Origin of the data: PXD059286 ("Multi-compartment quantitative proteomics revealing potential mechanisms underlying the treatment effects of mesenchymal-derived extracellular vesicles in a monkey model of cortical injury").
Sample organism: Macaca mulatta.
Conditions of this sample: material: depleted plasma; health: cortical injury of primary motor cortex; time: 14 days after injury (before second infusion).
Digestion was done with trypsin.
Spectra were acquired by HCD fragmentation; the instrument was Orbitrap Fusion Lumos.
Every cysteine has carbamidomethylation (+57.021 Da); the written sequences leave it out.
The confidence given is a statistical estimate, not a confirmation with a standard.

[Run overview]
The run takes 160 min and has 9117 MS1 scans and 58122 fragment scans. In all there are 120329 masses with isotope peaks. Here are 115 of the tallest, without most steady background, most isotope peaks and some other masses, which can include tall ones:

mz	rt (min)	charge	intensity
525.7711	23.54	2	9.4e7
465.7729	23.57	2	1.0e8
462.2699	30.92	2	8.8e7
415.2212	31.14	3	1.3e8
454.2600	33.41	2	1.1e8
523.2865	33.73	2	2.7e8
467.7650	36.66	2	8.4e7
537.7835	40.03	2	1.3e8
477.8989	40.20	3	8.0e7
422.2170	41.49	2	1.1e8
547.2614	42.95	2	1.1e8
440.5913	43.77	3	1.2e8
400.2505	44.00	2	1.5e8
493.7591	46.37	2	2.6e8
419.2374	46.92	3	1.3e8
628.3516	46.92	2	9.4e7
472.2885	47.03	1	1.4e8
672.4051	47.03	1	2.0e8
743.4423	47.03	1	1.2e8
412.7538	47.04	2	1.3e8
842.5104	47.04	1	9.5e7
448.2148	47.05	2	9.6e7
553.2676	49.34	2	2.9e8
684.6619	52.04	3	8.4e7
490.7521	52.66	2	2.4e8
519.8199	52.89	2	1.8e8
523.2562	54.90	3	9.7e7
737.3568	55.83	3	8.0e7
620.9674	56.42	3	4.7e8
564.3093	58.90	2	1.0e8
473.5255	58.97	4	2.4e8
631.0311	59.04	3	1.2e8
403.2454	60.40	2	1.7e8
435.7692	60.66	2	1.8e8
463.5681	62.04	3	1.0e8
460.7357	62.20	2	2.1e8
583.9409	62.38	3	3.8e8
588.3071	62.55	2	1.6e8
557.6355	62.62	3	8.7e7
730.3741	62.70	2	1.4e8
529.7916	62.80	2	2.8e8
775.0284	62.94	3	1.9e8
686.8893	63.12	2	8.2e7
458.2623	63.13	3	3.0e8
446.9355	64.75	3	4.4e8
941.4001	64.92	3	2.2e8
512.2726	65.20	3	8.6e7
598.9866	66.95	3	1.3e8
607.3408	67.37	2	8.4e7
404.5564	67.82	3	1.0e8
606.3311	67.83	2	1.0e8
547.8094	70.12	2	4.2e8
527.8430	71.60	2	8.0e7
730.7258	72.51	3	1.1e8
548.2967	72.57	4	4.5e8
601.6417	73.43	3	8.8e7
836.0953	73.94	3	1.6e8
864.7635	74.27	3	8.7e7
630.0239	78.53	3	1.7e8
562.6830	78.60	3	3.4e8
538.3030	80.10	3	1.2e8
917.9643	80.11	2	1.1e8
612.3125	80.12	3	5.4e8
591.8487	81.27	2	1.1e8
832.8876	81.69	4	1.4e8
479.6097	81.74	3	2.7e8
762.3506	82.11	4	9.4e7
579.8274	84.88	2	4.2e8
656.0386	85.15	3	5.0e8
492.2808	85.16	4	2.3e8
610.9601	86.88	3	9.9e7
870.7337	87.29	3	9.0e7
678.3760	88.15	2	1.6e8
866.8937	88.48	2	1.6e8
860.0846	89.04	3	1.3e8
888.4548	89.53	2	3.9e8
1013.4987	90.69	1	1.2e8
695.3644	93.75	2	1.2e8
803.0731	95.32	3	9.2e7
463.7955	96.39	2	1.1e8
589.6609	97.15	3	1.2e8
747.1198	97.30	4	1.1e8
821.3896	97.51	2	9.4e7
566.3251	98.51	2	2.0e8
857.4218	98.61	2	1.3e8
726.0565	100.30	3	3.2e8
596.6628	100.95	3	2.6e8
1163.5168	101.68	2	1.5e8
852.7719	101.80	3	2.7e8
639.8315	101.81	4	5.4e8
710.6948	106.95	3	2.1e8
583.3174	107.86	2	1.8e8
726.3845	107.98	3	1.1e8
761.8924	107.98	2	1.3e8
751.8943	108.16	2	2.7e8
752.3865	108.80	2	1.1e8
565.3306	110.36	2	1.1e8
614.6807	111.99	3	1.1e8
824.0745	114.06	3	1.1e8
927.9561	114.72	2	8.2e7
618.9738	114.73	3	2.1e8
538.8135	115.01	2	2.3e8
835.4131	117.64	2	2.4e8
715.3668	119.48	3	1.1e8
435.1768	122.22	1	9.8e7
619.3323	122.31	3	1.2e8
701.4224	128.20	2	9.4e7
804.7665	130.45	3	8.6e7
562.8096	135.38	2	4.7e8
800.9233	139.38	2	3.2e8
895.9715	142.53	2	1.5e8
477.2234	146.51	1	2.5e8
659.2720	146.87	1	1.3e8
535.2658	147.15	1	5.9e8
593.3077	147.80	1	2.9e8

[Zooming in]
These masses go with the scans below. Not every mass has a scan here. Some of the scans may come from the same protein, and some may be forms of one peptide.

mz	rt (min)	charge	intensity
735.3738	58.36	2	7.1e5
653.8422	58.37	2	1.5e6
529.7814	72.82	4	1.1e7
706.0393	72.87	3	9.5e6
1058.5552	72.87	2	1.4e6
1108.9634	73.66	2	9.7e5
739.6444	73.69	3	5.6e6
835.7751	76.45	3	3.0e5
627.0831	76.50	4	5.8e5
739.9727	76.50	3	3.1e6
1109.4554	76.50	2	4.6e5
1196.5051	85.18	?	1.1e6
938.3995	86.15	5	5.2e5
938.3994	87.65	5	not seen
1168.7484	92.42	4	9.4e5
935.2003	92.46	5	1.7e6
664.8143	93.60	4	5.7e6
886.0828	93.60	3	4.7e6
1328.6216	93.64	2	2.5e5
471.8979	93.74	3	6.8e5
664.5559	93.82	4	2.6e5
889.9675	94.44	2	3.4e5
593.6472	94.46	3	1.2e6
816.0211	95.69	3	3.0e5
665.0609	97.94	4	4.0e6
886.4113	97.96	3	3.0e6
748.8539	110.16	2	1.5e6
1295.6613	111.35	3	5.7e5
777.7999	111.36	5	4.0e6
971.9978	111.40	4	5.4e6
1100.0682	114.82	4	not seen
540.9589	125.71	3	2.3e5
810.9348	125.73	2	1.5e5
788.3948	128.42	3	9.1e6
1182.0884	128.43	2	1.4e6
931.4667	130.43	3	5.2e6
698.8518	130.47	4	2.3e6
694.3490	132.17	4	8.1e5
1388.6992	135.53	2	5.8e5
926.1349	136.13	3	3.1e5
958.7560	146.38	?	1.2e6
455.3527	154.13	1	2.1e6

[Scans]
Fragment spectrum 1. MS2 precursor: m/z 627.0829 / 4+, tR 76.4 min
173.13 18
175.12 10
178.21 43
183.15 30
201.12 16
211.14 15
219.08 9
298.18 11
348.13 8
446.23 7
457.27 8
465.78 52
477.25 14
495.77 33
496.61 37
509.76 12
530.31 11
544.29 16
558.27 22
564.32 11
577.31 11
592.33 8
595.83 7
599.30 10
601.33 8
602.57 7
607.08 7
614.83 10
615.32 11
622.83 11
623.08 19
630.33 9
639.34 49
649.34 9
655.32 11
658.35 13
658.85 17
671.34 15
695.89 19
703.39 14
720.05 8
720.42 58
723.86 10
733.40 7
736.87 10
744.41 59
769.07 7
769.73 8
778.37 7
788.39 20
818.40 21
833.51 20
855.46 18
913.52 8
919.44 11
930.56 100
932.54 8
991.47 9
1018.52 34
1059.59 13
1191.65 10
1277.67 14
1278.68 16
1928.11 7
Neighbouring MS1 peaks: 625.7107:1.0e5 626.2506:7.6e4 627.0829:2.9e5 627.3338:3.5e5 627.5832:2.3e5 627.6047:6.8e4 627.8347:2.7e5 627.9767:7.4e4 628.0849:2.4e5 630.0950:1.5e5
Leading candidate: VTFHNKGAYPLSMEPIGVRFNK
How sure: firm
Protein: Ceruloplasmin (CP, A0A1D5QT32)
Peak identities: 173.13 a2; 183.15 internal-PL-CO; 201.12 b2; 211.14 internal-PL; 219.08 internal-SM; 298.18 internal-PLS; 348.13 internal-SME; 457.27 y8-NH3^2+; 465.78 y8^2+; 496.61 y13^3+; 509.76 b9^2+; 530.31 y9^2+; 558.27 b15^3+; 595.83 y10^2+; 599.30 b5; 614.83 b11^2+; 615.32 b11^2+ M+1; 622.83 parent-NH3^4+; 623.08 parent-NH3^4+ M+1; 630.33 y11-H2O^2+; 639.34 y11^2+; 649.34 b12-H2O^2+; 658.35 b12^2+; 658.85 b12^2+ M+1; 695.89 y12^2+; 703.39 y6-NH3; 720.05 y19^3+; 720.42 y6; 723.86 b13^2+; 744.41 y13^2+; 769.07 y20^3+; 788.39 b14^2+; 833.51 y7; 855.46 b8; 913.52 y8-NH3; 930.56 y8; 1018.52 b9; 1059.59 y9; 1277.67 y11; 1278.68 y11 M+1

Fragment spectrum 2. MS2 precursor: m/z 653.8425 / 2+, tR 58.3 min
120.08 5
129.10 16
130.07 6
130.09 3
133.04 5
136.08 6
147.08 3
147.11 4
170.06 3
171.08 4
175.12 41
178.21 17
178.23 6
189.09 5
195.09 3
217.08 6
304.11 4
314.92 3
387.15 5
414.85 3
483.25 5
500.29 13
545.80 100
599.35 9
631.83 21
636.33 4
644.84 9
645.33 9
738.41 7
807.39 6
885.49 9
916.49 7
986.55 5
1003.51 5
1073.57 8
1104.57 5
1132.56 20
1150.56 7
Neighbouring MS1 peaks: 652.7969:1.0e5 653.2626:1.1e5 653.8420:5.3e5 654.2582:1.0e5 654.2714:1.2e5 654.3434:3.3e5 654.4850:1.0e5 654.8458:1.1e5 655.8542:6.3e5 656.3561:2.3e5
Leading candidate: TDSTFRVPVER
How sure: firm
Protein: Ceruloplasmin (CP, A0A1D5QT32)
Peak identities: 120.08 imm(F); 175.12 y1; 189.09 a2; 217.08 b2; 304.11 b3; 387.15 b4-H2O; 483.25 y4-NH3; 500.29 y4; 545.80 y9^2+; 599.35 y5; 644.84 parent-H2O^2+; 645.33 parent-NH3^2+; 807.39 b7; 885.49 y7-NH3; 986.55 y8-NH3; 1003.51 b9; 1073.57 y9-NH3; 1104.57 a10; 1132.56 b10

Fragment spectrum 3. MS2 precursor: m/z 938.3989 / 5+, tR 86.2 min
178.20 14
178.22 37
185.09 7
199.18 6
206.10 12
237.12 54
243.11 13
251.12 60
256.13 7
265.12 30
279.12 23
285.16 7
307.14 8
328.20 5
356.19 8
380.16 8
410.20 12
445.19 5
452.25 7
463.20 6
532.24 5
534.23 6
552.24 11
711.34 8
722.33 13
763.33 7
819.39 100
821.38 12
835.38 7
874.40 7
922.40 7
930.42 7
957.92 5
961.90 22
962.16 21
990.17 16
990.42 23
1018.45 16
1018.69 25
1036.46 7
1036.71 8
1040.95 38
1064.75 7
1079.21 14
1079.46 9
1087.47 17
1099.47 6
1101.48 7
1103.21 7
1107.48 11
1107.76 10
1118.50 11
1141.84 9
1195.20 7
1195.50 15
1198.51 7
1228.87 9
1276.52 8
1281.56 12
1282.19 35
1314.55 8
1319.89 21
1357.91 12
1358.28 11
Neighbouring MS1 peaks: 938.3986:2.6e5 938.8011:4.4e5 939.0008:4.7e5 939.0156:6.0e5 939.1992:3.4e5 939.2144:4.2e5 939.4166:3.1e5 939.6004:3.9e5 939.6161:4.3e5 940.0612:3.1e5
Leading candidate: MFTTAPDQVDKEDEDFQESNKMHSM[+15.9949]NGFMYGNQPGLNMCK
How sure: speculative
Alternative assignments: MFTTAPDQVDKEDEDFQESNKM[+15.9949]HSMNGFMYGNQPGLNMCK [speculative]; MFTTAPDQVDKEDEDFQESNKMHSMNGFM[+15.9949]YGNQPGLNMCK [speculative]
Positional isomers that this scan does not fully resolve.
Protein: Ceruloplasmin (CP, A0A1D5QT32), if the peptide is right
Peak identities for the first candidate: 251.12 a2; 279.12 b2; 285.16 internal-GLN; 307.14 y2; 380.16 b3; 410.20 y7^2+; 463.20 b4-H2O; 534.23 b5-H2O; 722.33 y6; 819.39 y7; 930.42 y8-NH3; 990.42 b17-H2O^2+; 1101.48 y10-NH3; 1118.50 y10

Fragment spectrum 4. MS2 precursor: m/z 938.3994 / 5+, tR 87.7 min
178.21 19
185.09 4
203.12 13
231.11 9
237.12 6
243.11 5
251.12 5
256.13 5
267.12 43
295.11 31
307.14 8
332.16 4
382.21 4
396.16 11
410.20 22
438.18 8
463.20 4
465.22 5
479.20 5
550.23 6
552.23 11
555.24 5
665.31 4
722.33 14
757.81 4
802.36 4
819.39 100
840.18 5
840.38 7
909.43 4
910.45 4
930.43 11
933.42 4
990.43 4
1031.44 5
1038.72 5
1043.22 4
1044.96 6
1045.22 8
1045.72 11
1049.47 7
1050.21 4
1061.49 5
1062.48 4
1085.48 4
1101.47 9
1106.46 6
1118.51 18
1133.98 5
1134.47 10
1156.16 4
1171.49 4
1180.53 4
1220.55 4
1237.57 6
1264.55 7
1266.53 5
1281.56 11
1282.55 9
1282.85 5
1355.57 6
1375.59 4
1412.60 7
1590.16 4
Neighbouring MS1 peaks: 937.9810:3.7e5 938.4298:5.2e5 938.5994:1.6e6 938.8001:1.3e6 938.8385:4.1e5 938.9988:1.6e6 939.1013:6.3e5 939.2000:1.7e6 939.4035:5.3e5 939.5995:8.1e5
Leading candidate: M[+15.9949]FTTAPDQVDKEDEDFQESNKMHSMNGFMYGNQPGLNMCK
How sure: good
Protein: Ceruloplasmin (CP, A0A1D5QT32)
Peak identities: 231.11 b2-CH4SO; 243.11 internal-NQ; 267.12 a2; 295.11 b2; 307.14 y2; 332.16 b3-CH4SO; 382.21 internal-PGLN; 396.16 b3; 410.20 y7^2+; 438.18 y3; 479.20 b4-H2O; 550.23 b5-H2O; 552.23 y4; 555.24 internal-PDQVD; 665.31 y5; 722.33 y6; 802.36 y7-NH3; 819.39 y7; 930.43 y8-NH3; 990.43 b9-NH3; 1061.49 y9; 1101.47 y10-NH3; 1106.46 b19-H2O^2+; 1118.51 y10; 1264.55 y11-NH3; 1281.56 y11; 1412.60 y12

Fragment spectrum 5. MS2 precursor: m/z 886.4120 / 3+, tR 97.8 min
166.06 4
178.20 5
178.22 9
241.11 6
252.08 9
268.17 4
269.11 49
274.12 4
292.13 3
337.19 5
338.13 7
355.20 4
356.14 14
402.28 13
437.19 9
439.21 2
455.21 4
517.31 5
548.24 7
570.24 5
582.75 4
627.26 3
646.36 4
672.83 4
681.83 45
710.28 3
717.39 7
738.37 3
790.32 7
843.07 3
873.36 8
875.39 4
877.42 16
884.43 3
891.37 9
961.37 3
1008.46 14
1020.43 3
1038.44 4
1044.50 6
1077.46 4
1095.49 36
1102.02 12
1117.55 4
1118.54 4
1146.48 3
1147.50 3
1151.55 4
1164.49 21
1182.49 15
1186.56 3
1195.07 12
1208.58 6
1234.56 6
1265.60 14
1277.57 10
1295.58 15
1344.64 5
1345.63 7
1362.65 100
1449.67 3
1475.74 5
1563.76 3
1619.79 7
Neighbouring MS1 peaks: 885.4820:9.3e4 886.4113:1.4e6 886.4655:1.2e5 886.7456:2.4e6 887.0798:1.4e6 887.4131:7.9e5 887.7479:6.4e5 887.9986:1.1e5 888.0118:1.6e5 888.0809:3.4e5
Leading candidate: MHSVN[+0.9840]GYTFGSLPGLSMCAEDRVK
How sure: firm
Protein: Ceruloplasmin (CP, A0A1D5QT32)
Peak identities: 241.11 a2; 268.17 internal-LPG; 269.11 b2; 274.12 internal-FGS-H2O; 292.13 internal-FGS; 338.13 b3-H2O; 355.20 internal-GSLP; 356.14 b3; 402.28 y3; 437.19 b4-H2O; 455.21 b4; 517.31 y4; 548.24 y9^2+; 570.24 b5; 582.75 b11-H2O^2+; 627.26 b6; 646.36 y5; 672.83 y12-H2O^2+; 681.83 y12^2+; 717.39 y6; 738.37 y13^2+; 790.32 b7; 873.36 b8-H2O; 877.42 y7; 891.37 b8; 1008.46 y8; 1020.43 b9-H2O; 1038.44 b9; 1044.50 y19^2+; 1077.46 b10-H2O; 1095.49 y9; 1102.02 y20^2+; 1151.55 y21^2+; 1164.49 b11-H2O; 1182.49 b11; 1186.56 y22-NH3^2+; 1195.07 y22^2+; 1208.58 y10; 1265.60 y11; 1277.57 b12-H2O; 1295.58 b12; 1344.64 y12-H2O; 1345.63 y12-NH3; 1362.65 y12; 1449.67 b14; 1475.74 y13; 1619.79 y15

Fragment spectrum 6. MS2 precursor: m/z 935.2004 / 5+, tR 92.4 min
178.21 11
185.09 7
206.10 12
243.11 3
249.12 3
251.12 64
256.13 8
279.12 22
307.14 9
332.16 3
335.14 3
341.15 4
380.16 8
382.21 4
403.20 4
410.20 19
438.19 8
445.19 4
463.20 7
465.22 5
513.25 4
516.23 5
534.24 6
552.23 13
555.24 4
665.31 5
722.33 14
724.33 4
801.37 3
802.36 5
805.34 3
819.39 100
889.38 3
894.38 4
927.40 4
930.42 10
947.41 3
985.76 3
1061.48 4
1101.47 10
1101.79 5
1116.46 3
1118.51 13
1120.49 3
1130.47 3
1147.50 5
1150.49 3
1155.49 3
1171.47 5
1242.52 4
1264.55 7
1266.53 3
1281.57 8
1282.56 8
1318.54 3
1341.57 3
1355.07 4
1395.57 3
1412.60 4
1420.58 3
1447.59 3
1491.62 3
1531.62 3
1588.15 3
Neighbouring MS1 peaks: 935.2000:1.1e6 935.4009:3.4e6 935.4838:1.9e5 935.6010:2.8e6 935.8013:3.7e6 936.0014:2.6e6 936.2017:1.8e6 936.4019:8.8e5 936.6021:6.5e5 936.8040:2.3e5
Against scan 4, this peptide measures about 16.00 Da lighter. Shared peaks include scan 4's y5, y6, y7, y7^2+, y9, y10, y11 and y12. Moved by the same mass: scan 4's b2 to 279.12, b3 to 380.16.
Leading candidate: MFTTAPDQVDKEDEDFQESNKMHSMNGFMYGNQPGLNMCK
How sure: good
Protein: Ceruloplasmin (CP, A0A1D5QT32)
Peak identities: 243.11 internal-NQ; 249.12 internal-FT; 251.12 a2; 279.12 b2; 307.14 y2; 335.14 internal-YGN; 341.15 internal-PDQ; 380.16 b3; 382.21 internal-PGLN; 410.20 y7^2+; 438.19 y3; 463.20 b4-H2O; 513.25 internal-PGLNM; 534.24 b5-H2O; 552.23 y4; 555.24 internal-PDQVD; 665.31 y5; 722.33 y6; 802.36 y7-NH3; 819.39 y7; 930.42 y8-NH3; 1061.48 y9; 1101.47 y10-NH3; 1118.51 y10; 1155.49 b20-H2O^2+; 1242.52 b32^3+; 1264.55 y11-NH3; 1281.57 y11; 1282.56 y11 M+1; 1395.57 y12-NH3; 1412.60 y12

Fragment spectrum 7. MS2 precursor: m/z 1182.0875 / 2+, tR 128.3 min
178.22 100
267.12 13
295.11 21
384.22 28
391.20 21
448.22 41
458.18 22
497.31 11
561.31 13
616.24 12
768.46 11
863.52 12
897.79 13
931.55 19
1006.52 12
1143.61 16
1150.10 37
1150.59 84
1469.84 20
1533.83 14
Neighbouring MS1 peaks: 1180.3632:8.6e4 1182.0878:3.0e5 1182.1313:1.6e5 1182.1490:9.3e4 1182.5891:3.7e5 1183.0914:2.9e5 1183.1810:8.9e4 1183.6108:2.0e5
Leading candidate: MYYSAVDPTKDIFTGLIGPM[+15.9949]K
How sure: good
Protein: Ceruloplasmin (CP, A0A1D5QT32)
Peak identities: 267.12 a2; 295.11 b2; 384.22 y4-CH4SO; 391.20 y3; 448.22 y4; 458.18 b3; 561.31 y5; 616.24 b5; 768.46 y8-CH4SO; 1469.84 y14-CH4SO; 1533.83 y14

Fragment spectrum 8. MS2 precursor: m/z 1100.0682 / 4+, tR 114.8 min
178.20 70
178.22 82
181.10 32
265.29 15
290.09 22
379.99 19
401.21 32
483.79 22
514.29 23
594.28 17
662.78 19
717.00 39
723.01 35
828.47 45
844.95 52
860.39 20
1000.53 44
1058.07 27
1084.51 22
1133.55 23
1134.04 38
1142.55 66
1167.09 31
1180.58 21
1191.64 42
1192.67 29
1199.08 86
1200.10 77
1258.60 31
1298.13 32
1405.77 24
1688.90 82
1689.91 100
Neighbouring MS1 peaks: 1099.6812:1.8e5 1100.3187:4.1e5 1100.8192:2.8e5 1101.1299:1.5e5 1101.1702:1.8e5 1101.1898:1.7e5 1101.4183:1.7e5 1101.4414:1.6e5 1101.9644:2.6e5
Leading candidate: NM[+15.9949]ATRPYSIHAHGVQTESSTVIPTLPGETLTYVWKIPER picked at isotope +1
How sure: fair
Alternative assignments: NMATRP[+15.9949]YSIHAHGVQTESSTVIPTLPGETLTYVWKIPER picked at isotope +1 [speculative]
Positional isomers that this scan does not fully resolve.
Protein: Ceruloplasmin (CP, A0A1D5QT32)
Peak identities for the first candidate: 401.21 y3; 514.29 y4; 594.28 b10^2+; 828.47 y6; 844.95 y14^2+; 1000.53 y17^2+; 1084.51 b20-NH3^2+; 1133.55 b21-H2O^2+; 1134.04 b21-NH3^2+; 1142.55 b21^2+; 1191.64 y9; 1199.08 b22^2+; 1258.60 b11; 1298.13 b24^2+; 1405.77 y11; 1688.90 y14; 1689.91 y14 M+1

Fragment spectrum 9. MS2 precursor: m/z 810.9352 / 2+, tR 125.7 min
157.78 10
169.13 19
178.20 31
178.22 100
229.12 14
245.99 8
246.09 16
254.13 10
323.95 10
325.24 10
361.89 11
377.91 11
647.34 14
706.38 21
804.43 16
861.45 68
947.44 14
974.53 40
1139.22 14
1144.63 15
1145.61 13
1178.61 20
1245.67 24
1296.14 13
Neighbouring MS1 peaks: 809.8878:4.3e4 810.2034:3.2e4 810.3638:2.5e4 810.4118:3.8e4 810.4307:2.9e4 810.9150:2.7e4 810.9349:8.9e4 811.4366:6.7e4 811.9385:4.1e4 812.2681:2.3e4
Leading candidate: DIFTGLIGPMKICR
How sure: good
Protein: Ceruloplasmin (CP, A0A1D5QT32)
Peak identities: 229.12 b2; 647.34 b6; 804.43 y6; 861.45 y7; 974.53 y8; 1144.63 y10; 1245.67 y11

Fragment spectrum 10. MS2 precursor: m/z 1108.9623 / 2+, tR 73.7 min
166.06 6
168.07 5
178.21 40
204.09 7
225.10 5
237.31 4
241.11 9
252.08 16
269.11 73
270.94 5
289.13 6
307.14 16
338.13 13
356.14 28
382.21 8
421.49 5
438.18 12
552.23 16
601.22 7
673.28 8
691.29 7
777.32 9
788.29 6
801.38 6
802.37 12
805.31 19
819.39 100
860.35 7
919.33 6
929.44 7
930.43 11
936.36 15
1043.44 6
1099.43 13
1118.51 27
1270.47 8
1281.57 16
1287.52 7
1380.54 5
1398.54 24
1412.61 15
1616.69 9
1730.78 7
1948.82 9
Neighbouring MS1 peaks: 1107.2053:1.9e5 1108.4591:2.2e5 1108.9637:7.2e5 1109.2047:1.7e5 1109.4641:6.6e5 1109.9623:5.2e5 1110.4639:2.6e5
Against scan 6, the neutral mass is about 2455.06 Da lighter. Shared peaks include that scan's y2, y3, y4, y7, y10, y11 and y12.
Leading candidate: MHSMNGFMYGNQPGLNMCK
How sure: firm
Protein: Ceruloplasmin (CP, A0A1D5QT32)
Peak identities: 225.10 internal-HS; 241.11 a2; 269.11 b2; 289.13 y2-H2O; 307.14 y2; 338.13 b3-H2O; 356.14 b3; 382.21 internal-PGLN; 438.18 y3; 552.23 y4; 601.22 b5; 673.28 internal-PGLNMC; 777.32 a7; 788.29 b7-NH3; 802.37 y7-NH3; 805.31 b7; 819.39 y7; 919.33 b8-NH3; 936.36 b8; 1043.44 y18^2+; 1118.51 y10; 1270.47 b11; 1281.57 y11; 1380.54 b12-H2O; 1398.54 b12; 1412.61 y12; 1616.69 y14; 1948.82 y17

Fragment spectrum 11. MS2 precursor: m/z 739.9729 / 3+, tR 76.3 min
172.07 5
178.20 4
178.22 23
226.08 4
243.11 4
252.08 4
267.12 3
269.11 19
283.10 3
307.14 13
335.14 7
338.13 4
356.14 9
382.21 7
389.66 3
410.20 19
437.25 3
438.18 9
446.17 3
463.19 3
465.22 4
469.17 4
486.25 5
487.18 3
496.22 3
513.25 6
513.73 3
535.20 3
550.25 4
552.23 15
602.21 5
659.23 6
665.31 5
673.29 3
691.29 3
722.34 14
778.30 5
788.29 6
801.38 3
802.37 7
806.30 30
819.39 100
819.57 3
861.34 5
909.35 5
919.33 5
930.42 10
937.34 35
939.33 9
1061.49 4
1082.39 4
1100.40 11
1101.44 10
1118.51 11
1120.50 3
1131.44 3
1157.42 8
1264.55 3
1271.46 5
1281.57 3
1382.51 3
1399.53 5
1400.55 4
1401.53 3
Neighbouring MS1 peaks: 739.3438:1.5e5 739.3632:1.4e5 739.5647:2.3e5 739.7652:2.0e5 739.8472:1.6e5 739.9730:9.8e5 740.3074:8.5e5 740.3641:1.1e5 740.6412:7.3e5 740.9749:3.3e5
Against scan 10, this peptide measures about 0.99 Da heavier. The peaks in common include scan 10's b2, b3, y2, y3, y4, y7, y10 and y11. Shifted by that mass: scan 10's b5 to 602.21, b7 to 806.30, b8 to 937.34, b11 to 1271.46, b12 to 1399.53.
Leading candidate: MHSMN[+0.9840]GFMYGNQPGLNMCK
How sure: firm
Protein: Ceruloplasmin (CP, A0A1D5QT32)
Peak identities: 172.07 internal-GN; 243.11 internal-NQ; 269.11 b2; 307.14 y2; 335.14 internal-YGN; 338.13 b3-H2O; 356.14 b3; 382.21 internal-PGLN; 410.20 y7^2+; 438.18 y3; 463.19 internal-YGNQ; 469.17 b8^2+; 487.18 b4; 513.25 internal-PGLNM; 535.20 y4-NH3; 552.23 y4; 602.21 b5; 659.23 b6; 665.31 y5; 722.34 y6; 778.30 a7; 788.29 b7-H2O; 802.37 y7-NH3; 806.30 b7; 819.39 y7; 919.33 b8-H2O; 930.42 y8-NH3; 937.34 b8; 1061.49 y9; 1082.39 b9-H2O; 1100.40 b9; 1118.51 y10; 1157.42 b10; 1264.55 y11-NH3; 1271.46 b11; 1281.57 y11; 1382.51 b12-NH3; 1399.53 b12

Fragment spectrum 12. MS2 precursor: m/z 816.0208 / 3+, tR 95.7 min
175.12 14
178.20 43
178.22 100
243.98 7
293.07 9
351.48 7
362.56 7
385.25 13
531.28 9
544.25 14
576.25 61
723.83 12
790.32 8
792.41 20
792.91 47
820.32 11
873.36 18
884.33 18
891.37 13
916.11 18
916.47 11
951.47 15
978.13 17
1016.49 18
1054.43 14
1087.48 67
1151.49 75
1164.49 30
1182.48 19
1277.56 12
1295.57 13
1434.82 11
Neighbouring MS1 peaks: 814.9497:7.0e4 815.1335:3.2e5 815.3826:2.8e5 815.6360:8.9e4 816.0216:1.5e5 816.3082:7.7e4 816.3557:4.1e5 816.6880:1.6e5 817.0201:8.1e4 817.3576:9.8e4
Relative to scan 5, this peptide measures about 211.17 Da lighter. Recurring here: scan 5's b7, b8, b11 and b12. Moved by the same mass, divided by the ion's charge: that scan's y9 to 884.33 (y7 here), y11 to 1054.43 (y9 here), y12 to 1151.49 (y10 here), y12^2+ to 576.25 (y10^2+ here).
Leading candidate: MHSVN[+0.9840]GYTFGSLPGLSM[+15.9949]CAEDR
How sure: fair
Protein: Ceruloplasmin (CP, A0A1D5QT32), if the peptide is right
Peak identities: 175.12 y1; 544.25 y10-CH4SO^2+; 576.25 y10^2+; 790.32 b7; 873.36 b8-H2O; 884.33 y7; 891.37 b8; 1054.43 y9; 1087.48 y10-CH4SO; 1151.49 y10; 1164.49 b11-H2O; 1182.48 b11; 1277.56 b12-H2O; 1295.57 b12

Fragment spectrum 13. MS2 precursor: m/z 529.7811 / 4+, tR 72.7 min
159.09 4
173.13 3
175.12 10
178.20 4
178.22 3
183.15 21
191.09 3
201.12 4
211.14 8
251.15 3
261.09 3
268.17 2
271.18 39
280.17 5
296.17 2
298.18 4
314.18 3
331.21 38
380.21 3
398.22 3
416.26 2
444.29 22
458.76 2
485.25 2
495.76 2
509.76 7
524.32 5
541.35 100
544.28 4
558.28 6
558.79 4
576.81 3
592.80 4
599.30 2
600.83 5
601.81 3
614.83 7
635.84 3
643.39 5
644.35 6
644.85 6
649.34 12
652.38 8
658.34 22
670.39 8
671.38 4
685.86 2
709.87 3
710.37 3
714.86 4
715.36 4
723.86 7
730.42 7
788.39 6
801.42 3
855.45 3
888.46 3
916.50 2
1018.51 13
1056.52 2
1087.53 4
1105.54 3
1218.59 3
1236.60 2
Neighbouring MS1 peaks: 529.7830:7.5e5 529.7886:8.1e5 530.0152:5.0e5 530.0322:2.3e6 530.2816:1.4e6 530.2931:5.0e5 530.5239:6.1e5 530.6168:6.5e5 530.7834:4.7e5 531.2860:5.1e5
Compared with scan 1, this peptide measures about 389.21 Da lighter. Shared peaks include that scan's b5, b8, b9, b9^2+, b11^2+, b12^2+, b13^2+ and b14^2+. Shifted by that mass, divided by the ion's charge: that scan's y6 to 331.21 (y3 here), y7 to 444.29 (y4 here), y8 to 541.35 (y5 here), y8^2+ to 271.18 (y5^2+ here), y9 to 670.39 (y6 here).
Leading candidate: VTFHNKGAYPLSMEPIGVR
How sure: firm
Protein: Ceruloplasmin (CP, A0A1D5QT32)
Peak identities: 173.13 a2; 175.12 y1; 183.15 internal-PL-CO; 201.12 b2; 211.14 internal-PL; 261.09 internal-ME; 268.17 internal-PIG; 271.18 y5^2+; 280.17 internal-PLS-H2O; 298.18 internal-PLS; 314.18 y3-NH3; 331.21 y3; 444.29 y4; 485.25 b4; 509.76 b9^2+; 524.32 y5-NH3; 541.35 y5; 558.28 b10^2+; 599.30 b5; 614.83 b11^2+; 649.34 b12-H2O^2+; 652.38 y6-H2O; 658.34 b12^2+; 670.39 y6; 710.37 b6-NH3; 714.86 b13-H2O^2+; 715.36 b13-H2O^2+ M+1; 723.86 b13^2+; 788.39 b14^2+; 801.42 y7; 855.45 b8; 888.46 y8; 1018.51 b9

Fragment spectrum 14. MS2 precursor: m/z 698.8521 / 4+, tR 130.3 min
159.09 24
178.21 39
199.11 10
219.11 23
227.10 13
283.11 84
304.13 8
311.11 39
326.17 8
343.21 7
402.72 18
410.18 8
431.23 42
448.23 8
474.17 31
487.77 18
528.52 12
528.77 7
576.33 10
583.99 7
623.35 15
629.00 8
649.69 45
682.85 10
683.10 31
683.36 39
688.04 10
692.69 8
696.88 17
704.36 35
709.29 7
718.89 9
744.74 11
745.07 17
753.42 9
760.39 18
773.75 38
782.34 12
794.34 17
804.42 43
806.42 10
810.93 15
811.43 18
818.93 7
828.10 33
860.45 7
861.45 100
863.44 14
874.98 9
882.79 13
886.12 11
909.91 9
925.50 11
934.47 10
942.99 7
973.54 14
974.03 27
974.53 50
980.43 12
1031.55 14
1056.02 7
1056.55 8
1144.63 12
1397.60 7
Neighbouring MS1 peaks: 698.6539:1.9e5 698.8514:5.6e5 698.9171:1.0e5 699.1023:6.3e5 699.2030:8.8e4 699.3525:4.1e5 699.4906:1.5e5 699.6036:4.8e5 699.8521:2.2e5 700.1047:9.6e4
Against scan 9, this peptide measures about 1171.52 Da heavier. The peaks in common include that scan's y6, y7, y8 and y10.
Leading candidate: M[+15.9949]YYSAVDPTKDIFTGLIGPMKICR
How sure: firm
Protein: Ceruloplasmin (CP, A0A1D5QT32)
Peak identities: 199.11 internal-PT; 283.11 a2; 311.11 b2; 402.72 y6^2+; 431.23 y7^2+; 448.23 y3; 474.17 b3; 487.77 y8^2+; 576.33 y4; 623.35 y11^2+; 649.69 y17^3+; 688.04 y18^3+; 696.88 y12^2+; 744.74 y20^3+; 745.07 y20^3+ M+1; 753.42 y13^2+; 773.75 y21^3+; 782.34 b7-CH4SO; 804.42 y6; 810.93 y14^2+; 811.43 y14^2+ M+1; 828.10 y22^3+; 861.45 y7; 874.98 y15^2+; 925.50 y16^2+; 974.03 y17^2+; 974.53 y8; 1031.55 y18^2+; 1144.63 y10

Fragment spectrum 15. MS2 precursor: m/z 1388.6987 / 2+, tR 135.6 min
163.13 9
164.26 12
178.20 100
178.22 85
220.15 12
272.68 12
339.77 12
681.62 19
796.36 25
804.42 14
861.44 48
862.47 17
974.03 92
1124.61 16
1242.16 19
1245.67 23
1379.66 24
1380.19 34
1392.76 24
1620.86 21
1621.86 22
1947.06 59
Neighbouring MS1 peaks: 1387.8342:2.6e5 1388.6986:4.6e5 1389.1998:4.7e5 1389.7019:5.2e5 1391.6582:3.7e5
Relative to scan 14, the neutral mass is about 16.00 Da lighter. Recurring here: scan 14's y6, y7 and y17^2+.
Leading candidate: MYYSAVDPTKDIFTGLIGPMKICR
How sure: good
Protein: Ceruloplasmin (CP, A0A1D5QT32)
Peak identities: 804.42 y6; 861.44 y7; 974.03 y17^2+; 1245.67 y11; 1380.19 parent-NH3^2+; 1392.76 y12; 1620.86 y14; 1621.86 y14 M+1; 1947.06 y17

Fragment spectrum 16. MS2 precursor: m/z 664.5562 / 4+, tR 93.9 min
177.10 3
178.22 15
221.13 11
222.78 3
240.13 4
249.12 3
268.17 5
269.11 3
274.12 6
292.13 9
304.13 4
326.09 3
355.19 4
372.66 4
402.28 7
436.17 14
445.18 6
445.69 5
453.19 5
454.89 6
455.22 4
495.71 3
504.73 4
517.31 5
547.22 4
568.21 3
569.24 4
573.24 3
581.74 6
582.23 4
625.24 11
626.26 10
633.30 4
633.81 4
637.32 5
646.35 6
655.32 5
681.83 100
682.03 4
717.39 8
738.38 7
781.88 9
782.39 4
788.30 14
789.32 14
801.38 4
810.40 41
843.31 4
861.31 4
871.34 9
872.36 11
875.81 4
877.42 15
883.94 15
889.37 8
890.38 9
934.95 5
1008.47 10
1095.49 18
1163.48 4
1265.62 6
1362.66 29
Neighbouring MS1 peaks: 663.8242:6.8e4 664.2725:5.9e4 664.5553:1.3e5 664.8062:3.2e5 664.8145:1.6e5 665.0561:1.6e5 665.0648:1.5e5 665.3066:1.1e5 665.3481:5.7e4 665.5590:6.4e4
Compared with scan 5, the neutral mass is about 2.02 Da lighter. Shared peaks include that scan's y6, y7, y8, y9, y11, y12, y12^2+ and y13^2+. Moved by the same mass: that scan's b5 to 568.21, b6 to 625.24, b7 to 788.30, b8 to 889.37.
Leading candidate: M[+15.9949]HSVN[-17.0265]GYTFGSLPGLSMCAEDRVK
How sure: fair
Protein: Ceruloplasmin (CP, A0A1D5QT32), if the peptide is right
Peak identities: 221.13 internal-TF-CO; 249.12 internal-TF; 268.17 internal-LPG; 274.12 internal-FGS-H2O; 292.13 internal-FGS; 402.28 y3; 436.17 b8-H2O^2+; 445.18 b8^2+; 453.19 b4-H2O; 454.89 y12^3+; 504.73 y8^2+; 517.31 y4; 547.22 b10^2+; 568.21 b5; 581.74 b11-H2O^2+; 582.23 b11-NH3^2+; 625.24 b6; 633.30 y11^2+; 646.35 y5; 681.83 y12^2+; 717.39 y6; 738.38 y13^2+; 781.88 y14^2+; 788.30 b7; 801.38 y15-H2O^2+; 810.40 y15^2+; 871.34 b8-H2O; 877.42 y7; 883.94 y16^2+; 889.37 b8; 1008.47 y8; 1095.49 y9; 1265.62 y11; 1362.66 y12

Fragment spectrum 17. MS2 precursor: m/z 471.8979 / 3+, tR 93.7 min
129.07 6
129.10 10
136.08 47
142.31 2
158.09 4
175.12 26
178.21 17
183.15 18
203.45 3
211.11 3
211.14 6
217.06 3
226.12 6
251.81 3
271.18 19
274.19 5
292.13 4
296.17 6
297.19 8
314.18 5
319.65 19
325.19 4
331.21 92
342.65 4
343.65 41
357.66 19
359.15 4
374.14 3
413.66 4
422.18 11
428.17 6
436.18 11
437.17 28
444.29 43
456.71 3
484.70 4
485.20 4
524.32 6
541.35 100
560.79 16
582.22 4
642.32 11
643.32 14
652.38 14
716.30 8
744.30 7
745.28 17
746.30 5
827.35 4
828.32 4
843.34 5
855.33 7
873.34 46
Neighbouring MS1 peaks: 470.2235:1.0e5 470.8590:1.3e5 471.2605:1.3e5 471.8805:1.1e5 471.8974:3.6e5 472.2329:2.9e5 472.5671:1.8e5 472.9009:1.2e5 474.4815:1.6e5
Compared with scan 13, the neutral mass is about 702.42 Da lighter. Recurring here: scan 13's y1, y3, y4, y5 and y5^2+.
Leading candidate: GAYPLSMEPIGVR, carrying an aluminium ion in place of three protons (+23.958 Da) at an undetermined site
How sure: good
Protein: Ceruloplasmin (CP, A0A1D5QT32)
Peak identities: 129.07 b2; 136.08 imm(Y); 158.09 y1-NH3; 175.12 y1; 183.15 internal-PL-CO; 211.14 internal-PL; 271.18 y5^2+; 274.19 y2; 292.13 b3; 314.18 y3-NH3; 331.21 y3; 444.29 y4; 524.32 y5-NH3; 541.35 y5; 582.22 internal-PLSME[+23.9581]; 643.32 y11^2+; 855.33 b8-H2O; 873.34 b8

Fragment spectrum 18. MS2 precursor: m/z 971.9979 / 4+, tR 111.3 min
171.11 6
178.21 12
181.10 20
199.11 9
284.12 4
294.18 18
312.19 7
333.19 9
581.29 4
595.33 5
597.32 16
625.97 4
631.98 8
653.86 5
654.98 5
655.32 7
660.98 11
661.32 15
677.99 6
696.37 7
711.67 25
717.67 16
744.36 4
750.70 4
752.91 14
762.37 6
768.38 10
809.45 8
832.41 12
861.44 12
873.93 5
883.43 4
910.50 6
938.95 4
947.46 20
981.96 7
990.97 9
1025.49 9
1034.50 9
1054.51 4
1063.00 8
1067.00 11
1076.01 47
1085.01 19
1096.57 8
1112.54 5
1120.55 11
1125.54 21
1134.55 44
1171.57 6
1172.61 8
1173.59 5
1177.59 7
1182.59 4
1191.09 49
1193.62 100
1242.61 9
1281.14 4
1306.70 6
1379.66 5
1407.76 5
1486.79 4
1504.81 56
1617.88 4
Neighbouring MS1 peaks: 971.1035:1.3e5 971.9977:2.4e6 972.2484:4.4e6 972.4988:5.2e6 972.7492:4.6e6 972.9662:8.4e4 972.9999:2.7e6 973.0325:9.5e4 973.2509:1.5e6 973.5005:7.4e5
Leading candidate: NMATRPYSIHAHGVQTESSTVIPTLPGETLTYVWK
How sure: firm
Protein: Ceruloplasmin (CP, A0A1D5QT32)
Peak identities: 171.11 internal-PT-CO; 181.10 internal-PT-H2O; 199.11 internal-PT; 284.12 internal-PGE; 294.18 internal-IPT-H2O; 312.19 internal-IPT; 333.19 y2; 595.33 y4; 597.32 y10^2+; 631.98 b17^3+; 653.86 y11^2+; 660.98 b18^3+; 661.32 b18^3+ M+1; 696.37 y5; 752.91 y13^2+; 768.38 b14^2+; 809.45 y6; 832.41 b15^2+; 873.93 b16-H2O^2+; 910.50 y7; 938.95 b17-NH3^2+; 947.46 b17^2+; 981.96 b18-H2O^2+; 990.97 b18^2+; 1025.49 b19-H2O^2+; 1076.01 b20-H2O^2+; 1085.01 b20^2+; 1096.57 y9; 1125.54 b21-H2O^2+; 1134.55 b21^2+; 1171.57 b10; 1191.09 b22^2+; 1193.62 y10; 1242.61 b11; 1281.14 b24-H2O^2+; 1306.70 y11; 1379.66 b12; 1407.76 y12; 1486.79 y13-H2O; 1504.81 y13; 1617.88 y14

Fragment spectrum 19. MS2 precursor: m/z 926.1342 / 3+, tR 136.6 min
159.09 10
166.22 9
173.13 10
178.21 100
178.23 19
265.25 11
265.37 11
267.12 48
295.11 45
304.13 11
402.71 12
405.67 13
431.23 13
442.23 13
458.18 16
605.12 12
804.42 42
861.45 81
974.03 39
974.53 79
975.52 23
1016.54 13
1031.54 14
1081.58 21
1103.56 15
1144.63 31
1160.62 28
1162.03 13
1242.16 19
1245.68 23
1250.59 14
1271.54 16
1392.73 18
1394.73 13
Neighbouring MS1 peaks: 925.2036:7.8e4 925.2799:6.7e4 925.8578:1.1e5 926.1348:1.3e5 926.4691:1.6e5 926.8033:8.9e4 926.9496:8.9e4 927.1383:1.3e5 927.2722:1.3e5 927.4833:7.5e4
The same neutral mass as scan 15, in a different charge state. Shared peaks include scan 15's y6, y7, y11 and y17^2+.
Leading candidate: MYYSAVDPTKDIFTGLIGPMKICR
How sure: good
Protein: Ceruloplasmin (CP, A0A1D5QT32)
Peak identities: 267.12 a2; 295.11 b2; 402.71 y6^2+; 431.23 y7^2+; 442.23 internal-DPTK; 458.18 b3; 804.42 y6; 861.45 y7; 974.03 y17^2+; 974.53 y8; 1031.54 y18^2+; 1144.63 y10; 1245.68 y11; 1271.54 b11; 1392.73 y12

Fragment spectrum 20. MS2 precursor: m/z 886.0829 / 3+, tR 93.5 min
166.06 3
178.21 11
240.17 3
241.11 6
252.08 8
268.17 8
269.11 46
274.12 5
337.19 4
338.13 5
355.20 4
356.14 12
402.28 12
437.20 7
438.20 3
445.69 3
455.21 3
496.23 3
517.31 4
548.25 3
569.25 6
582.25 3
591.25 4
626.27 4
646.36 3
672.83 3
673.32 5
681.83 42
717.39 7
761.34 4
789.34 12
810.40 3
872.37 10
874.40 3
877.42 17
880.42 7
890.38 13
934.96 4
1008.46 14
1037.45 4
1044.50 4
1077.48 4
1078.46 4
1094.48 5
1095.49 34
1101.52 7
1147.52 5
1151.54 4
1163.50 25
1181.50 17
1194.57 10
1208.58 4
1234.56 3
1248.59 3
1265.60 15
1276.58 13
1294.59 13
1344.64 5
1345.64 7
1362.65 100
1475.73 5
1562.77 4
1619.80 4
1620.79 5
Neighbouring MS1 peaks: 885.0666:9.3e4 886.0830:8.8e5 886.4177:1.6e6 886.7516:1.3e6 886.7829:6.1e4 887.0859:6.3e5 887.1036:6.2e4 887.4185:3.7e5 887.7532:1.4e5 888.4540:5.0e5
Against scan 5, this peptide measures about 0.99 Da lighter. The peaks in common include that scan's y9^2+, y10, y11, y12, y12^2+, y13, y15 and y19^2+. Shifted by that mass: that scan's b5 to 569.25, b6 to 626.27, b7 to 789.34, b8 to 890.38, b9 to 1037.45.
Leading candidate: MHSVNGYTFGSLPGLSMCAEDRVK
How sure: firm
Protein: Ceruloplasmin (CP, A0A1D5QT32)
Peak identities: 241.11 a2; 268.17 internal-LPG; 269.11 b2; 338.13 b3-H2O; 355.20 internal-GSLP; 356.14 b3; 402.28 y3; 437.20 b4-H2O; 445.69 b8^2+; 455.21 b4; 517.31 y4; 548.25 y9^2+; 569.25 b5; 582.25 b11-H2O^2+; 591.25 b11^2+; 626.27 b6; 646.36 y5; 672.83 y12-H2O^2+; 673.32 y12-NH3^2+; 681.83 y12^2+; 717.39 y6; 761.34 a7; 789.34 b7; 810.40 y15^2+; 872.37 b8-H2O; 877.42 y7; 880.42 parent-NH3^3+; 890.38 b8; 1008.46 y8; 1037.45 b9; 1044.50 y19^2+; 1077.48 y9-H2O; 1078.46 y9-NH3; 1094.48 b10; 1095.49 y9; 1101.52 y20^2+; 1163.50 b11-H2O; 1181.50 b11; 1194.57 y22^2+; 1208.58 y10; 1265.60 y11; 1276.58 b12-H2O; 1294.59 b12; 1344.64 y12-H2O; 1345.64 y12-NH3; 1362.65 y12; 1475.73 y13; 1562.77 y14; 1619.80 y15

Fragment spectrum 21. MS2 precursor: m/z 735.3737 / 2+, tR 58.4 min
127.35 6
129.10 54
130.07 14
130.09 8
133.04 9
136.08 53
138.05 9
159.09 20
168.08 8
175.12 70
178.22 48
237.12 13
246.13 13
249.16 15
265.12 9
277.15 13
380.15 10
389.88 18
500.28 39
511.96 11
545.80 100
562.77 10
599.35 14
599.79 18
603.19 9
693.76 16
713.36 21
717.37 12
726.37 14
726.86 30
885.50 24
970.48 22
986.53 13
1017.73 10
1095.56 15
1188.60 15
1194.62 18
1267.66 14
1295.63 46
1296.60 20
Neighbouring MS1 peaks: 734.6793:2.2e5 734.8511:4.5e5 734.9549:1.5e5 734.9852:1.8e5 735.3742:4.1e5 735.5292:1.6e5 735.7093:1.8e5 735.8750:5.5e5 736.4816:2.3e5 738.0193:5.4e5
Compared with scan 2, the neutral mass is about 163.06 Da heavier. The two peak together, so the shorter may have broken off the longer in the ion source. The peaks in common include scan 2's y1, y4, y5 and y9^2+. Shifted by that mass: scan 2's b2 to 380.15 (b3 here), b10 to 1295.63 (b11 here).
Leading candidate: YTDSTFRVPVER
How sure: good
Protein: Ceruloplasmin (CP, A0A1D5QT32)
Peak identities: 136.08 imm(Y); 175.12 y1; 237.12 a2; 265.12 b2; 380.15 b3; 500.28 y4; 545.80 y9^2+; 599.35 y5; 726.37 parent-H2O^2+; 726.86 parent-NH3^2+; 885.50 y7-NH3; 970.48 b8; 986.53 y8-NH3; 1188.60 y10-NH3; 1295.63 b11

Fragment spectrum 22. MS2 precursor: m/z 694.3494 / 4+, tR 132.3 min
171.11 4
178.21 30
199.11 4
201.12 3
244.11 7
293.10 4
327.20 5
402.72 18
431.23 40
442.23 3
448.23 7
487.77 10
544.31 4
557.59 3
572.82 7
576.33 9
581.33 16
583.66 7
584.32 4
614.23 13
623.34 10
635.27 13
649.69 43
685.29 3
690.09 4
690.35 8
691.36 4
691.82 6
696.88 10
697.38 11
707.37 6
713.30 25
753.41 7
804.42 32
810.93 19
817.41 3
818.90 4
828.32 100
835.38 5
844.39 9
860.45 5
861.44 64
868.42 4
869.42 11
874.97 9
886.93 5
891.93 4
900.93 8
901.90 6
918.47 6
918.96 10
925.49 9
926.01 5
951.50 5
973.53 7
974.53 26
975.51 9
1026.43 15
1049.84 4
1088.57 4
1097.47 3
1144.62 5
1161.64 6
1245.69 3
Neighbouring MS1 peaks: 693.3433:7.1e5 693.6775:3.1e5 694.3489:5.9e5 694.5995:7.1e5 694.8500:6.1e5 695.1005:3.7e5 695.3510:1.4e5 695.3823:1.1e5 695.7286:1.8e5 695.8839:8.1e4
Relative to scan 14, this peptide measures about 18.01 Da lighter. Recurring here: scan 14's y8^2+, y10, y11^2+, y12^2+, y13^2+, y14^2+, y15^2+ and y17^3+.
Leading candidate: M[+15.9949]YYS[-18.0106]AVDPTKDIFTGLIGPMKICR
How sure: tentative
Alternative assignments: M[+15.9949]YYSAVD[-18.0106]PTKDIFTGLIGPMKICR [speculative]
Positional isomers that this scan does not fully resolve.
Protein: Ceruloplasmin (CP, A0A1D5QT32), if the peptide is right
Peak identities for the first candidate: 171.11 internal-AV; 199.11 internal-PT; 293.10 b2-H2O; 327.20 internal-PTK; 402.72 y6^2+; 431.23 y7^2+; 442.23 internal-DPTK; 448.23 y3; 487.77 y8^2+; 544.31 y9^2+; 572.82 y10^2+; 576.33 y4; 583.66 y15^3+; 614.23 b5; 623.34 y11^2+; 635.27 b11^2+; 649.69 y17^3+; 690.09 parent-NH3^4+; 690.35 y5-NH3; 691.82 b12^2+; 696.88 y12^2+; 697.38 y12^2+ M+1; 707.37 y5; 713.30 b6; 753.41 y13^2+; 804.42 y6; 810.93 y14^2+; 828.32 b7; 835.38 b15-H2O^2+; 844.39 b15^2+; 861.44 y7; 874.97 y15^2+; 891.93 b16-H2O^2+; 900.93 b16^2+; 974.53 y8; 1026.43 b9; 1144.62 y10; 1245.69 y11

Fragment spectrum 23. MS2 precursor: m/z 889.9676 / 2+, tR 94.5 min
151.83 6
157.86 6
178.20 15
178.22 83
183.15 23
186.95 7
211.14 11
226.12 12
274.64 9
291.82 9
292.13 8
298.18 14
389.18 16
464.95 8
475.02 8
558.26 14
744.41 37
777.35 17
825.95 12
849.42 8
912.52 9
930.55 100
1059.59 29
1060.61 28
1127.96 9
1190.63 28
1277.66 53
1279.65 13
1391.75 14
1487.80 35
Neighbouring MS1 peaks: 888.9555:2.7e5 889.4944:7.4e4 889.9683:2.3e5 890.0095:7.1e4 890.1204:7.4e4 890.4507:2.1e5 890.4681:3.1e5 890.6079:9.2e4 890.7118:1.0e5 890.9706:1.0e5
Relative to scan 1, the neutral mass is about 726.38 Da lighter. Recurring here: scan 1's y8, y9, y11 and y13^2+. Moved by the same mass: scan 1's b9 to 292.13 (b3 here).
Leading candidate: GAYPLSMEPIGVRFNK
How sure: good
Protein: Ceruloplasmin (CP, A0A1D5QT32)
Peak identities: 183.15 internal-PL-CO; 211.14 internal-PL; 292.13 b3; 298.18 internal-PLS; 389.18 b4; 558.26 internal-PLSME; 744.41 y13^2+; 825.95 y14^2+; 930.55 y8; 1059.59 y9; 1190.63 y10; 1277.66 y11; 1487.80 y13

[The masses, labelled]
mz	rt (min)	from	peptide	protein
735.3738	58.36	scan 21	YTDSTFRVPVER	Ceruloplasmin (A0A1D5QT32)
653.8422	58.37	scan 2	TDSTFRVPVER	Ceruloplasmin (A0A1D5QT32)
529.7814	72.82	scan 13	VTFHNKGAYPLSMEPIGVR	Ceruloplasmin (A0A1D5QT32)
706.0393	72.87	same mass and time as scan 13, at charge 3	VTFHNKGAYPLSMEPIGVR	Ceruloplasmin (A0A1D5QT32)
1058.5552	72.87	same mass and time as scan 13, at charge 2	VTFHNKGAYPLSMEPIGVR	Ceruloplasmin (A0A1D5QT32)
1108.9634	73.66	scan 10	MHSMNGFMYGNQPGLNMCK	Ceruloplasmin (A0A1D5QT32)
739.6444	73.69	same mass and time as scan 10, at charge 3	MHSMNGFMYGNQPGLNMCK	Ceruloplasmin (A0A1D5QT32)
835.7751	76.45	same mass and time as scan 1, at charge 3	VTFHNKGAYPLSMEPIGVRFNK	Ceruloplasmin (A0A1D5QT32)
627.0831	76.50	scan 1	VTFHNKGAYPLSMEPIGVRFNK	Ceruloplasmin (A0A1D5QT32)
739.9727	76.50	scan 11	MHSMN[+0.9840]GFMYGNQPGLNMCK	Ceruloplasmin (A0A1D5QT32)
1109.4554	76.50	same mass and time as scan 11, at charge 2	MHSMN[+0.9840]GFMYGNQPGLNMCK	Ceruloplasmin (A0A1D5QT32)
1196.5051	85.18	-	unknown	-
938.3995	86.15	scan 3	MFTTAPDQVDKEDEDFQESNKMHSM[+15.9949]NGFMYGNQPGLNMCK (only a guess)	Ceruloplasmin (A0A1D5QT32), if the peptide is right
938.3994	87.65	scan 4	M[+15.9949]FTTAPDQVDKEDEDFQESNKMHSMNGFMYGNQPGLNMCK	Ceruloplasmin (A0A1D5QT32)
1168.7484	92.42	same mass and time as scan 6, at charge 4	MFTTAPDQVDKEDEDFQESNKMHSMNGFMYGNQPGLNMCK	Ceruloplasmin (A0A1D5QT32)
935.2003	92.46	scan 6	MFTTAPDQVDKEDEDFQESNKMHSMNGFMYGNQPGLNMCK	Ceruloplasmin (A0A1D5QT32)
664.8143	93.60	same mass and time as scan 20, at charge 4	MHSVNGYTFGSLPGLSMCAEDRVK	Ceruloplasmin (A0A1D5QT32)
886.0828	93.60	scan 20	MHSVNGYTFGSLPGLSMCAEDRVK	Ceruloplasmin (A0A1D5QT32)
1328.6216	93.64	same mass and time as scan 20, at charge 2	MHSVNGYTFGSLPGLSMCAEDRVK	Ceruloplasmin (A0A1D5QT32)
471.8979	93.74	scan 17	GAYPLSMEPIGVR plus an aluminium ion in place of three protons (+23.958 Da), site not determined	Ceruloplasmin (A0A1D5QT32)
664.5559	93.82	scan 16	M[+15.9949]HSVN[-17.0265]GYTFGSLPGLSMCAEDRVK (uncertain)	Ceruloplasmin (A0A1D5QT32), if the peptide is right
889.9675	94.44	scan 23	GAYPLSMEPIGVRFNK	Ceruloplasmin (A0A1D5QT32)
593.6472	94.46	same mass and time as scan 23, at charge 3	GAYPLSMEPIGVRFNK	Ceruloplasmin (A0A1D5QT32)
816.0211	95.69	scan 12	MHSVN[+0.9840]GYTFGSLPGLSM[+15.9949]CAEDR (uncertain)	Ceruloplasmin (A0A1D5QT32), if the peptide is right
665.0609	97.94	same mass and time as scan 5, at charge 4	MHSVN[+0.9840]GYTFGSLPGLSMCAEDRVK	Ceruloplasmin (A0A1D5QT32)
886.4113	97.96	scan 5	MHSVN[+0.9840]GYTFGSLPGLSMCAEDRVK	Ceruloplasmin (A0A1D5QT32)
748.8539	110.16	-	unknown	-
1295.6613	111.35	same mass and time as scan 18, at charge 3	NMATRPYSIHAHGVQTESSTVIPTLPGETLTYVWK	Ceruloplasmin (A0A1D5QT32)
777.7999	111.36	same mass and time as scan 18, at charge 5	NMATRPYSIHAHGVQTESSTVIPTLPGETLTYVWK	Ceruloplasmin (A0A1D5QT32)
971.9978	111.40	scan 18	NMATRPYSIHAHGVQTESSTVIPTLPGETLTYVWK	Ceruloplasmin (A0A1D5QT32)
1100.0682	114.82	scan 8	NM[+15.9949]ATRPYSIHAHGVQTESSTVIPTLPGETLTYVWKIPER picked at isotope +1 (site uncertain)	Ceruloplasmin (A0A1D5QT32)
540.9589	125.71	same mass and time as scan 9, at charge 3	DIFTGLIGPMKICR	Ceruloplasmin (A0A1D5QT32)
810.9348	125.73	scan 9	DIFTGLIGPMKICR	Ceruloplasmin (A0A1D5QT32)
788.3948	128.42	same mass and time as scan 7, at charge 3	MYYSAVDPTKDIFTGLIGPM[+15.9949]K	Ceruloplasmin (A0A1D5QT32)
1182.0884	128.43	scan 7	MYYSAVDPTKDIFTGLIGPM[+15.9949]K	Ceruloplasmin (A0A1D5QT32)
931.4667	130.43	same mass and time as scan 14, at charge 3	M[+15.9949]YYSAVDPTKDIFTGLIGPMKICR	Ceruloplasmin (A0A1D5QT32)
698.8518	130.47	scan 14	M[+15.9949]YYSAVDPTKDIFTGLIGPMKICR	Ceruloplasmin (A0A1D5QT32)
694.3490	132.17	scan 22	M[+15.9949]YYS[-18.0106]AVDPTKDIFTGLIGPMKICR (uncertain)	Ceruloplasmin (A0A1D5QT32), if the peptide is right
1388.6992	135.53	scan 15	MYYSAVDPTKDIFTGLIGPMKICR	Ceruloplasmin (A0A1D5QT32)
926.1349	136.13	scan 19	MYYSAVDPTKDIFTGLIGPMKICR	Ceruloplasmin (A0A1D5QT32)
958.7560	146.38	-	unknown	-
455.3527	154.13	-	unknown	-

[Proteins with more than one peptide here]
- Scans 1, 2, 4, 5, 6, 7, 8, 9, 10, 11, 13, 14, 15, 17, 18, 19, 20, 21 and 23: 14 peptides of Ceruloplasmin (CP, A0A1D5QT32). These scans cover residues 259-282, 463-484, 538-561, 599-638, 787-798 and 826-864 of its 1065 residues. Scans 3, 12, 16 and 22 may belong here too.